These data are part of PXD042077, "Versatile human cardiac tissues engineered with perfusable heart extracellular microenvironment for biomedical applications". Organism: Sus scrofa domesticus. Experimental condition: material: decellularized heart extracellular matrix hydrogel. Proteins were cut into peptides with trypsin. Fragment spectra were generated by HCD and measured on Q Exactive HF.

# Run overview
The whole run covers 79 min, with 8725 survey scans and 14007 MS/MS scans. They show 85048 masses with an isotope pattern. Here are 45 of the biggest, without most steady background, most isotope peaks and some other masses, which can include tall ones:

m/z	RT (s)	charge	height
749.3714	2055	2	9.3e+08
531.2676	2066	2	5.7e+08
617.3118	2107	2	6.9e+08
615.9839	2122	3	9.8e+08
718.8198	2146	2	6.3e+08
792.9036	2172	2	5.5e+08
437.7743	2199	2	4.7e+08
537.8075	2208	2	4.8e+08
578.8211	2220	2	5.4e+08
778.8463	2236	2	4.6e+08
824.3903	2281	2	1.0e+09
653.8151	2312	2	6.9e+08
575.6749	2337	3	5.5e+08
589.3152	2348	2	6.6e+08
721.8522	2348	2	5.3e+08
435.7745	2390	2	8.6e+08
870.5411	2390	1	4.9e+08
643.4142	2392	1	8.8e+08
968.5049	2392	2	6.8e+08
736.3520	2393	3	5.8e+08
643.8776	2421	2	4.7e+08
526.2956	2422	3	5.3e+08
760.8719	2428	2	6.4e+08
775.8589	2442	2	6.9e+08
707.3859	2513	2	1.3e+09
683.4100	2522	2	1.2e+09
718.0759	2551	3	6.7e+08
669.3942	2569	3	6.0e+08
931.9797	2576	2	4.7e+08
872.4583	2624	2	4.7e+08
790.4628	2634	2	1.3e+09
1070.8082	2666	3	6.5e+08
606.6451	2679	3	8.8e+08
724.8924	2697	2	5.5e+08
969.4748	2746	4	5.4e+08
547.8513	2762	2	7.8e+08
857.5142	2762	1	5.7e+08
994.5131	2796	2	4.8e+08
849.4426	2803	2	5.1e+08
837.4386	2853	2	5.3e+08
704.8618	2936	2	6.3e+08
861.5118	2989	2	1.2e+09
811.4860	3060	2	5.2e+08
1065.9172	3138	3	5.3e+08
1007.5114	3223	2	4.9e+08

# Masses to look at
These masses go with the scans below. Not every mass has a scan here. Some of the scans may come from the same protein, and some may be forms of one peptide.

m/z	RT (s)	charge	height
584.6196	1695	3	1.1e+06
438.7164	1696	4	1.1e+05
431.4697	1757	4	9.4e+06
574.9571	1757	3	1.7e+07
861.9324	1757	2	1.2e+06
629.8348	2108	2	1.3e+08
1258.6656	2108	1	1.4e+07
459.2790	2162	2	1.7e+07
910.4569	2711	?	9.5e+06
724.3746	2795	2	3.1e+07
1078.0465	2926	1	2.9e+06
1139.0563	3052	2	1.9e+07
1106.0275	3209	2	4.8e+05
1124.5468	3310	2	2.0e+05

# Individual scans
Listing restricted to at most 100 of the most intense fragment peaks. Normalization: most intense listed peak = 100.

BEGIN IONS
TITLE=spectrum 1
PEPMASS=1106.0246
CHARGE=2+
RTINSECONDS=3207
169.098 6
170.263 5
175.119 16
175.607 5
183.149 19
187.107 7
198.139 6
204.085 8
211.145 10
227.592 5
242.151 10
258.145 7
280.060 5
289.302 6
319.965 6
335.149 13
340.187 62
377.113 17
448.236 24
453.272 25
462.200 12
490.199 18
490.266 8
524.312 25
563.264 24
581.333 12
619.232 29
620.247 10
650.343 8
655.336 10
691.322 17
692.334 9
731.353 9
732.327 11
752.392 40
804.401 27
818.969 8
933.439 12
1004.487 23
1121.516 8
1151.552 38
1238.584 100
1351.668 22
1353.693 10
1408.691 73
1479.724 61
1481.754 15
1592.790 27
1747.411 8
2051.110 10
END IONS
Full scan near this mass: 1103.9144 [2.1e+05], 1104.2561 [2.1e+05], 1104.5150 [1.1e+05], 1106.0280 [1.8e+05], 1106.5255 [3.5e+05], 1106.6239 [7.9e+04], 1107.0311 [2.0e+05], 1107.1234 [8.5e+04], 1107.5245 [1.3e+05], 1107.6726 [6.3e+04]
Peptide: C(triox)QPLELAGLSFAELQDLC(cam)R (confidence 85%)
From: Troponin I, cardiac muscle (TNNI3, A0A8D1N9E9)
What each peak is: y1 = 175.119, y2 = 335.149, y3 = 448.236, y4 = 563.264, y5 = 691.322, y6 = 804.401, y7 = 933.439, y8 = 1004.487, y9 = 1151.552, y10 = 1238.584, y11 = 1351.668, y12 = 1408.691, y13 = 1479.724, y14 = 1592.790, b2 = 280.060, b3 = 377.113, b4 = 490.199, b5 = 619.232, b6 = 732.327, y13-H2O++ = 731.353, a4 = 462.200, internal-PL-CO = 183.149, internal-PL = 211.145, internal-LQ = 242.151, internal-GLS = 258.145, internal-PLE = 340.187, internal-PLEL = 453.272, internal-PLELA = 524.312, internal-PLELAG = 581.333

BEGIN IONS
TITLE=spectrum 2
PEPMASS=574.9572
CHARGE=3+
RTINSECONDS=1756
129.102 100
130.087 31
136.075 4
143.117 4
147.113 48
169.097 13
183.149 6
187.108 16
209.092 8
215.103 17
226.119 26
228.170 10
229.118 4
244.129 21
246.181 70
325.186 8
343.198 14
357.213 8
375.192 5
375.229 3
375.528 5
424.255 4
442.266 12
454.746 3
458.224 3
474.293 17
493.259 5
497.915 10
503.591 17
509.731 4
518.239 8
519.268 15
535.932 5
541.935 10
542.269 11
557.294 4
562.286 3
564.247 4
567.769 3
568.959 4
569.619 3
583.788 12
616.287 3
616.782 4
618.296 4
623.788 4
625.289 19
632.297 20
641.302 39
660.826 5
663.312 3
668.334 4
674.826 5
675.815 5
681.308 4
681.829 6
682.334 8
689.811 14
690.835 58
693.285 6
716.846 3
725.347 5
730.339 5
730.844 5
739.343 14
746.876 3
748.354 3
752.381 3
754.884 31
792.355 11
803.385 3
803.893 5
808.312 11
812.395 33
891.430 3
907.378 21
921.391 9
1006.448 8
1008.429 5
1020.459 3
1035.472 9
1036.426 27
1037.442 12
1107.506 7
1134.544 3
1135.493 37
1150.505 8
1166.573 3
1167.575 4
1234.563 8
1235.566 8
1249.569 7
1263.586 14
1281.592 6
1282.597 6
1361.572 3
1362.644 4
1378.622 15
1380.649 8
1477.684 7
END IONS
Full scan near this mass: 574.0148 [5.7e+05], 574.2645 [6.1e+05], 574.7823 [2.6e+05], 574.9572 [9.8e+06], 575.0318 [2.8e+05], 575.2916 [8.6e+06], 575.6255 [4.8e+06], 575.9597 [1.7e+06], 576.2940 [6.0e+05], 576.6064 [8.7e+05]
Peptide: VDKVDEERYDVEVK (confidence 99%)
From: a variant or close relative of Troponin I, cardiac muscle (TNNI3, A0A8D1N9E9)
What each peak is: y1 = 147.113, y2 = 246.181, y4 = 474.293, y6 = 752.381, y7++ = 454.746, y8++ = 519.268, y9 = 1166.573, y9++ = 583.788, y10 = 1281.592, y10++ = 641.302, y11++ = 690.835, y12++ = 754.884, y12+++ = 503.591, y13++ = 812.395, y13+++ = 541.935, b2 = 215.103, b3 = 343.198, b4 = 442.266, b5 = 557.294, b9 = 1134.544, b10 = 1249.569, b10++ = 625.289, b11++ = 674.826, b12 = 1477.684, b12++ = 739.343, y1-H2O = 129.102, y1-NH3 = 130.087, y2-H2O = 228.170, y3-H2O = 357.213, y10-H2O = 1263.586, y10-H2O++ = 632.297, y11-H2O = 1362.644, y11-H2O++ = 681.829, y13-H2O++ = 803.385, b3-H2O = 325.186, b4-H2O = 424.255, b10-H2O++ = 616.287, b10-NH3++ = 616.782, b12-H2O++ = 730.339, a2 = 187.108, parent-H2O+++ = 568.959, internal-VE = 229.118, internal-DK = 244.129, internal-DKVD = 458.224, Imm-Y = 136.075, y13+++ M+1 = 542.269, y11-H2O++ M+1 = 682.334, b12-H2O++ M+1 = 730.844, y13-H2O++ M+1 = 803.893, y9 M+1 = 1167.575, y10 M+1 = 1282.597

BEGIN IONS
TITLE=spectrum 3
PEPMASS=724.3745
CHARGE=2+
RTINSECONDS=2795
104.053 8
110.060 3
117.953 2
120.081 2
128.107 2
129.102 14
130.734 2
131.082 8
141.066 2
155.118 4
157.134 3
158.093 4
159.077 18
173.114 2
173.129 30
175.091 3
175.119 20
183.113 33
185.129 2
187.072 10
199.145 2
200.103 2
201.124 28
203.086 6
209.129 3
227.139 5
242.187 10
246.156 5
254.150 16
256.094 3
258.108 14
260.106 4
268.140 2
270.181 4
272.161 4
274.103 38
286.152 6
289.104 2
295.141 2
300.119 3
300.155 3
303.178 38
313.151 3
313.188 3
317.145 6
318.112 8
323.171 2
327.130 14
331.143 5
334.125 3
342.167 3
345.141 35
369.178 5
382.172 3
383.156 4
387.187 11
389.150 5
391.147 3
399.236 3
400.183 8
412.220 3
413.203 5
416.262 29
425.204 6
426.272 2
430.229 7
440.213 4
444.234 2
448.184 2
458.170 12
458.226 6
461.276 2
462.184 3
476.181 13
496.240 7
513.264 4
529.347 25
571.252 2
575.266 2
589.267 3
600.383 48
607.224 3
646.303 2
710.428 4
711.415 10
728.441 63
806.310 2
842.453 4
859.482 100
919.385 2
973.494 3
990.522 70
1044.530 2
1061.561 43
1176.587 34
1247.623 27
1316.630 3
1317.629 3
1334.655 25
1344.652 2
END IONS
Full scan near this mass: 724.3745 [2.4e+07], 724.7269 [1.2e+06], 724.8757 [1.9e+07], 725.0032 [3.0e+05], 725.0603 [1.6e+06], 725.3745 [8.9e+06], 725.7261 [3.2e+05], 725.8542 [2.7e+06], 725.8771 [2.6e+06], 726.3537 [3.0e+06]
Peptide: ISADAMMQALLGAR (confidence 99%)
From: Troponin I, cardiac muscle (TNNI3, A0A8D1N9E9)
What each peak is: y1 = 175.119, y2 = 246.156, y3 = 303.178, y4 = 416.262, y5 = 529.347, y6 = 600.383, y7 = 728.441, y8 = 859.482, y9 = 990.522, y10 = 1061.561, y11 = 1176.587, y12 = 1247.623, y13 = 1334.655, b2 = 201.124, b3 = 272.161, b4 = 387.187, b5 = 458.226, b6 = 589.267, y1-NH3 = 158.093, y3-NH3 = 286.152, y4-NH3 = 399.236, y7-NH3 = 711.415, y8-NH3 = 842.453, y9-NH3 = 973.494, y10-NH3 = 1044.530, y13-NH3 = 1317.629, b2-H2O = 183.113, b3-H2O = 254.150, b4-H2O = 369.178, b5-H2O = 440.213, b6-H2O = 571.252, a2 = 173.129, a5 = 430.229, internal-SA-CO = 131.082, internal-SA-H2O = 141.066, internal-AL-CO = 157.134, internal-SA = 159.077, internal-AM-CO = 175.091, internal-AL = 185.129, internal-AD = 187.072, internal-QA = 200.103, internal-AM = 203.086, internal-SAD-H2O = 256.094, internal-ADA = 258.108, internal-MQ = 260.106, internal-SAD = 274.103, internal-QAL = 313.188, internal-DAM = 318.112, internal-MQA = 331.143, internal-AMM = 334.125, internal-SADA = 345.141, internal-ADAM = 389.150, internal-MMQ = 391.147, internal-QALL = 426.272, internal-AMMQ = 462.184, Imm-M = 104.053

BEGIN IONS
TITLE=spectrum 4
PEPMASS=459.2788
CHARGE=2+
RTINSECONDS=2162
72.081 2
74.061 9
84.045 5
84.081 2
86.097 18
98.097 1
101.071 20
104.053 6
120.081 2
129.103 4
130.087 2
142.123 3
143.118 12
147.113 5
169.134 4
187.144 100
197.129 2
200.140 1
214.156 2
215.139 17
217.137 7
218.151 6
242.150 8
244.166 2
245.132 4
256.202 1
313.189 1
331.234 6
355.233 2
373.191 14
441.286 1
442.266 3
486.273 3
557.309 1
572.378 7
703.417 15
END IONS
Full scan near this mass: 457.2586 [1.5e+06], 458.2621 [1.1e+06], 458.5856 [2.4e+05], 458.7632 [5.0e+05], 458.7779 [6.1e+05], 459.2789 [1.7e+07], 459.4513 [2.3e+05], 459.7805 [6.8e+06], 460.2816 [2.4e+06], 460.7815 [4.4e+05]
Peptide: TLMLQIAK (confidence 99%)
From: Troponin I, cardiac muscle (TNNI3, A0A8D1N9E9)
What each peak is: y1 = 147.113, y2 = 218.151, y3 = 331.234, y5 = 572.378, y6 = 703.417, b2 = 215.139, y1-H2O = 129.103, y1-NH3 = 130.087, y2-H2O = 200.140, y4-NH3 = 442.266, b2-H2O = 197.129, a1 = 74.061, a2 = 187.144, internal-LQ-CO = 214.156, internal-LM-CO = 217.137, internal-LQ = 242.150, internal-LM = 245.132, internal-QIA = 313.189, internal-LQI = 355.233, internal-MLQ = 373.191, internal-LMLQ = 486.273, Imm-Q-NH3 = 84.045, Imm-K-NH3 = 84.081, Imm-L/I = 86.097, Imm-Q = 101.071, Imm-M = 104.053

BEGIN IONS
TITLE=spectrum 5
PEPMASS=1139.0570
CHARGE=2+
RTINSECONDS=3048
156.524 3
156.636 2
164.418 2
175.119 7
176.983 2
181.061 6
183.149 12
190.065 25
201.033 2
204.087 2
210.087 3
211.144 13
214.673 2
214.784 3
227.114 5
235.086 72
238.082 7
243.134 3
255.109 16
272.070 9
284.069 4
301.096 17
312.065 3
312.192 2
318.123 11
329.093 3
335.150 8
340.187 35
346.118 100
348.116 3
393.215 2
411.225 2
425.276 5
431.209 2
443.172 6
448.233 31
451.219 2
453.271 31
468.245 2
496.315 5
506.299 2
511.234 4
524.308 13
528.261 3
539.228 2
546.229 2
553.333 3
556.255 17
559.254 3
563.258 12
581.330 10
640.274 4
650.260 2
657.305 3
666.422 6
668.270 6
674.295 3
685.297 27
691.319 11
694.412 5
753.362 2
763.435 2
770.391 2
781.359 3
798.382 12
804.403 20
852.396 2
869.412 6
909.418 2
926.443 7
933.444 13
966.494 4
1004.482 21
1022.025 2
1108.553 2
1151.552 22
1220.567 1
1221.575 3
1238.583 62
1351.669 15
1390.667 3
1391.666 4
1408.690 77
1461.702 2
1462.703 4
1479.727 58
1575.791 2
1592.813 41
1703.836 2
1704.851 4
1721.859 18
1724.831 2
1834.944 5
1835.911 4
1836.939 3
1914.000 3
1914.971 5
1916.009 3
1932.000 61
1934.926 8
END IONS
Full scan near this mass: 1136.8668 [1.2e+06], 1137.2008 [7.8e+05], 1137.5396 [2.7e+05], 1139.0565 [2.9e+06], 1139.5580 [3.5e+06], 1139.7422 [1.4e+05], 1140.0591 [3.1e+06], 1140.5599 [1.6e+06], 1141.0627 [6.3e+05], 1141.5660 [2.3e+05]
Against scan 1, this peptide measures about 66.06 Da heavier. The peaks in common include scan 1's y7, y8, y9, y10, y11, y12, y13 and y14. Shifted by that mass: that scan's b2 to 346.118, b3 to 443.172, b4 to 556.255, b5 to 685.297, b6 to 798.382.
Peptide: (cam)-C(cam)QPLELAGLSFAELQDLC(cam)R (confidence 55%)
From: Troponin I, cardiac muscle (TNNI3, A0A8D1N9E9), if the peptide is right
What each peak is: y1 = 175.119, y2 = 335.150, y3 = 448.233, y4 = 563.258, y5 = 691.319, y6 = 804.403, y7 = 933.444, y8 = 1004.482, y9 = 1151.552, y10 = 1238.583, y11 = 1351.669, y12 = 1408.690, y13 = 1479.727, y14 = 1592.813, y15 = 1721.859, y16 = 1834.944, y17 = 1932.000, y17++ = 966.494, b2 = 346.118, b3 = 443.172, b4 = 556.255, b5 = 685.297, b6 = 798.382, b7 = 869.412, b8 = 926.443, y3-NH3 = 431.209, y4-NH3 = 546.229, y5-NH3 = 674.295, y10-H2O = 1220.567, y12-H2O = 1390.667, y12-NH3 = 1391.666, y13-NH3 = 1462.703, y14-NH3 = 1575.791, y15-H2O = 1703.836, y17-NH3 = 1914.971, b2-NH3 = 329.093, b4-NH3 = 539.228, b5-NH3 = 668.270, b6-NH3 = 781.359, b7-NH3 = 852.396, b8-NH3 = 909.418, b10-H2O = 1108.553, a1 = 190.065, a2 = 318.123, a4 = 528.261, a5 = 657.305, a6 = 770.391, internal-PL-CO = 183.149, internal-PL = 211.144, internal-LE = 243.134, internal-PLE = 340.187, internal-PLEL = 453.271, internal-QPLE = 468.245, internal-PLELA = 524.308, internal-PLELAG = 581.330, y15-H2O M+1 = 1704.851

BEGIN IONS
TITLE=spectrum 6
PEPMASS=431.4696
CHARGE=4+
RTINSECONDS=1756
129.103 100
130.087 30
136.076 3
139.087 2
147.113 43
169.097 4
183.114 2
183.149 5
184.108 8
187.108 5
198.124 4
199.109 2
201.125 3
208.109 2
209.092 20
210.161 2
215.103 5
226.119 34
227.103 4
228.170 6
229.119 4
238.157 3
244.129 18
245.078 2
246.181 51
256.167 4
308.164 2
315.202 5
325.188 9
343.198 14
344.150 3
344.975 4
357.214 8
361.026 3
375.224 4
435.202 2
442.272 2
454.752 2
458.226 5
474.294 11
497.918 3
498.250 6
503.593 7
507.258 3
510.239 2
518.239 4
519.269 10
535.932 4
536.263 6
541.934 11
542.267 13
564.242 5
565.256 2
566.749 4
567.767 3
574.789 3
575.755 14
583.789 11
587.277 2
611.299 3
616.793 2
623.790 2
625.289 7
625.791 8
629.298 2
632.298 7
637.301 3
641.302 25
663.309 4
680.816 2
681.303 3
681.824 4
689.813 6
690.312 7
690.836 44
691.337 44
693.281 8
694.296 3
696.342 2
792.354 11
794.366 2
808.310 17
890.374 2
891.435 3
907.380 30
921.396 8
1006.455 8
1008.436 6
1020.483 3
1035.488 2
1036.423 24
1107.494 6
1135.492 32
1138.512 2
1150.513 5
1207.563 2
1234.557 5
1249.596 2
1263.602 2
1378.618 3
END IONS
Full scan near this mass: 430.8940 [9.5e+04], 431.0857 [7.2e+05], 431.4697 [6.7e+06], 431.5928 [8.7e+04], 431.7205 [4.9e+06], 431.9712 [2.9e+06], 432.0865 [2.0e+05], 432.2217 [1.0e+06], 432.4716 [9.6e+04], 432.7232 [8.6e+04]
The same neutral mass as scan 2, in a different charge state and at about the same time. Shared peaks include that scan's y2, y4, y8++, y9++, y10++, y11++, y12+++ and y13+++.
Peptide: VDKVDEERYDVEVK (confidence 99%)
From: a variant or close relative of Troponin I, cardiac muscle (TNNI3, A0A8D1N9E9)
What each peak is: y1 = 147.113, y2 = 246.181, y3 = 375.224, y4 = 474.294, y8++ = 519.269, y9++ = 583.789, y10++ = 641.302, y11++ = 690.836, y12+++ = 503.593, y13+++ = 541.934, b2 = 215.103, b3 = 343.198, b10++ = 625.289, y1-H2O = 129.103, y1-NH3 = 130.087, y2-H2O = 228.170, y3-H2O = 357.214, y9-H2O++ = 574.789, y10-H2O++ = 632.298, b3-H2O = 325.188, a2 = 187.108, a3 = 315.202, internal-RYD = 435.202, internal-DKVD = 458.226, internal-ERYD = 564.242, Imm-Y = 136.076, y13+++ M+1 = 542.267, b10++ M+1 = 625.791, y11++ M+1 = 691.337

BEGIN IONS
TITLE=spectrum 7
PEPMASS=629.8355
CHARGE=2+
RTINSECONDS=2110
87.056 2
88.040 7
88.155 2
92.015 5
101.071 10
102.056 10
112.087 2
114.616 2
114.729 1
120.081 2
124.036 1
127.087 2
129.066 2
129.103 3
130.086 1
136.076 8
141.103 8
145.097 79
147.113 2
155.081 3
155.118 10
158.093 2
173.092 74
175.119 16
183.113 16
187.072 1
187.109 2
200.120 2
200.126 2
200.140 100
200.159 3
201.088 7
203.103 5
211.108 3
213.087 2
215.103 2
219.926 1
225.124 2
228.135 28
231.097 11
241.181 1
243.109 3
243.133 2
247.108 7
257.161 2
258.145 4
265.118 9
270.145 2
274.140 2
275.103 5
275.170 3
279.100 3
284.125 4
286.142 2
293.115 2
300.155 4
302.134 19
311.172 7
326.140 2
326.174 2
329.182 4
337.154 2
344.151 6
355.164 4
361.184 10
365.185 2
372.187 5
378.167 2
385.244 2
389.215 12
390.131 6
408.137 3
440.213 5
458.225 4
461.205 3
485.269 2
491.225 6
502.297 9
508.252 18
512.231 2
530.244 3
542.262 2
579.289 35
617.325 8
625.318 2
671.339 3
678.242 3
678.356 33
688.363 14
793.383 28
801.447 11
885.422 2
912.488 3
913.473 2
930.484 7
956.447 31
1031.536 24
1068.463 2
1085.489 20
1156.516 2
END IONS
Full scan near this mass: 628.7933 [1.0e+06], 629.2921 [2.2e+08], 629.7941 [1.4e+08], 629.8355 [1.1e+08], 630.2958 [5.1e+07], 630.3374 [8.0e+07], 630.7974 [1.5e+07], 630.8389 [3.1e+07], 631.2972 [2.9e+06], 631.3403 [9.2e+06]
Peptide: NITEIADLNQK (confidence 99%)
From: Troponin I, cardiac muscle (TNNI3, A0A8D1N9E9)
What each peak is: y1 = 147.113, y2 = 275.170, y3 = 389.215, y4 = 502.297, y5 = 617.325, y6 = 688.363, y7 = 801.447, y8 = 930.484, y9 = 1031.536, b2 = 228.135, b3 = 329.182, b4 = 458.225, y1-H2O = 129.103, y1-NH3 = 130.086, y2-H2O = 257.161, y2-NH3 = 258.145, y3-NH3 = 372.187, y4-NH3 = 485.269, y6-NH3 = 671.339, b2-NH3 = 211.108, b3-H2O = 311.172, b4-H2O = 440.213, b6-NH3 = 625.318, a1 = 87.056, a2 = 200.140, internal-IAD = 300.155, Imm-D = 88.040, Imm-Q = 101.071, Imm-E = 102.056
Further peaks fit a co-eluting peptide: TAEYDVAFGER (2+, m/z 629.29): b2 = 173.092, y1 = 175.119, b3 = 302.134, y3 = 361.184, y4 = 508.252, y5 = 579.289, y6 = 678.356, y7 = 793.383, y8 = 956.447, y9 = 1085.489

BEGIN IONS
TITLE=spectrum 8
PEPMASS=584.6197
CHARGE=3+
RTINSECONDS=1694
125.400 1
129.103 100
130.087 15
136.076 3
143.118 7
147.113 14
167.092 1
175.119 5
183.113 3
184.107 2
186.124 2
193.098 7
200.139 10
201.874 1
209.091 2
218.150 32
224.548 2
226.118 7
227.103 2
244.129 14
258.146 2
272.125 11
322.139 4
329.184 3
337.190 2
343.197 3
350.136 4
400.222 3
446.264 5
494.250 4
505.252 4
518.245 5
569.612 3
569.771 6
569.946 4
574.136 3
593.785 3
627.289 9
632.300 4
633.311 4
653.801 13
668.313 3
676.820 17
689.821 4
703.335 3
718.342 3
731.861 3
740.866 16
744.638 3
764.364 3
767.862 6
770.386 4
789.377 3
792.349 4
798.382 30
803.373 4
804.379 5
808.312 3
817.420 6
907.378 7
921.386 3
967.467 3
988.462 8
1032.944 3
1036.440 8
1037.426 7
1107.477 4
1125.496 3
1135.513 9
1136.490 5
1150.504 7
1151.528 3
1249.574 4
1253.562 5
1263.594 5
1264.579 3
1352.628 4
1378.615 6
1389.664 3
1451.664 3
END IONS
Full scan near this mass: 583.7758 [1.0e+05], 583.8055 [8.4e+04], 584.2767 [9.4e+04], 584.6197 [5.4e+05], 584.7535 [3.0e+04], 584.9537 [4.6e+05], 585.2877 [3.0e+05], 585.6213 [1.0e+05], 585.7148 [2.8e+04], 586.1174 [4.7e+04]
Peptide: (cam)-VDKVDEERYDVEAK (confidence 85%)
From: Troponin I, cardiac muscle (TNNI3, A0A8D1N9E9)
What each peak is: y1 = 147.113, y2 = 218.150, y4 = 446.264, y8++ = 505.252, y9++ = 569.771, y10 = 1253.562, y10++ = 627.289, y11 = 1352.628, y11++ = 676.820, y12++ = 740.866, y12+++ = 494.250, y13++ = 798.382, b2 = 272.125, b3 = 400.222, b10++ = 653.801, b11++ = 703.335, b12++ = 767.862, b13++ = 803.373, y1-NH3 = 130.087, y2-H2O = 200.139, y3-H2O = 329.184, y11-NH3++ = 668.313, y12-H2O++ = 731.861, y13-H2O++ = 789.377, a1 = 129.103, a2 = 244.129, internal-DKV = 343.197, Imm-Y = 136.076

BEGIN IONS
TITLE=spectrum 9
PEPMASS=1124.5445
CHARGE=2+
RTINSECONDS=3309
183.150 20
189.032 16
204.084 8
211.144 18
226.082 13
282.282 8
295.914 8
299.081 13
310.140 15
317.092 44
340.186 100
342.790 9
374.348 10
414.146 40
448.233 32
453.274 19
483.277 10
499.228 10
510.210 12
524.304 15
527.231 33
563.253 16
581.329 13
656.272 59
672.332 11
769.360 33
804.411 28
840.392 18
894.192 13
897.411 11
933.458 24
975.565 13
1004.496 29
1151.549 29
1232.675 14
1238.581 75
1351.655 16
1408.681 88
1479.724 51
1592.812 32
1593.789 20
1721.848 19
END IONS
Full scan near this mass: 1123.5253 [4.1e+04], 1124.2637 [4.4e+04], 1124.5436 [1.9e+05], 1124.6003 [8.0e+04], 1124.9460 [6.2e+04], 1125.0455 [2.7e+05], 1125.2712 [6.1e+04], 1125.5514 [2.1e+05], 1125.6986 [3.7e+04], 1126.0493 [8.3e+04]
Compared with scan 1, the neutral mass is about 37.04 Da heavier. The peaks in common include that scan's y7, y8, y9, y10, y11, y12, y13 and y14. Shifted by that mass: that scan's b2 to 317.092, b3 to 414.146, b4 to 527.231, b5 to 656.272, b6 to 769.360.
Peptide: (fo)-C(cam)QPLELAGLSFAELQDLC(cam)R (confidence 90%)
From: Troponin I, cardiac muscle (TNNI3, A0A8D1N9E9)
What each peak is: y3 = 448.233, y4 = 563.253, y6 = 804.411, y7 = 933.458, y8 = 1004.496, y9 = 1151.549, y10 = 1238.581, y11 = 1351.655, y12 = 1408.681, y13 = 1479.724, y14 = 1592.812, y15 = 1721.848, b1 = 189.032, b2 = 317.092, b3 = 414.146, b4 = 527.231, b5 = 656.272, b6 = 769.360, b7 = 840.392, b8 = 897.411, b2-H2O = 299.081, b4-NH3 = 510.210, internal-PL-CO = 183.150, internal-PL = 211.144, internal-PLE = 340.186, internal-PLEL = 453.274, internal-PLELA = 524.304, internal-PLELAG = 581.329

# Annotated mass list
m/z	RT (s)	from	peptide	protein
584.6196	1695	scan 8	(cam)-VDKVDEERYDVEAK	TNNI3
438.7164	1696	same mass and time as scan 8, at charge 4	(cam)-VDKVDEERYDVEAK	TNNI3
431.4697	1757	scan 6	VDKVDEERYDVEVK	a variant or close relative of TNNI3
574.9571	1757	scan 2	VDKVDEERYDVEVK	a variant or close relative of TNNI3
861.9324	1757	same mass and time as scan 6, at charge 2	VDKVDEERYDVEVK	a variant or close relative of TNNI3
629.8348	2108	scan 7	NITEIADLNQK	TNNI3
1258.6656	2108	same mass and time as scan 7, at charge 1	NITEIADLNQK	TNNI3
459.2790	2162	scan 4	TLMLQIAK	TNNI3
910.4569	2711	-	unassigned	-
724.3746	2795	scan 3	ISADAMMQALLGAR	TNNI3
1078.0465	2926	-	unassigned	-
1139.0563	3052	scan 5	(cam)-C(cam)QPLELAGLSFAELQDLC(cam)R (uncertain)	TNNI3, if the peptide is right
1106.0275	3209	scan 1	C(triox)QPLELAGLSFAELQDLC(cam)R	TNNI3
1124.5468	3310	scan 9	(fo)-C(cam)QPLELAGLSFAELQDLC(cam)R	TNNI3

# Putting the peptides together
- Scans 1, 2, 3, 4, 6, 7, 8 and 9: 6 peptides of Troponin I, cardiac muscle (TNNI3, A0A8D1N9E9) or of its close relatives. Scan 5 may belong here too.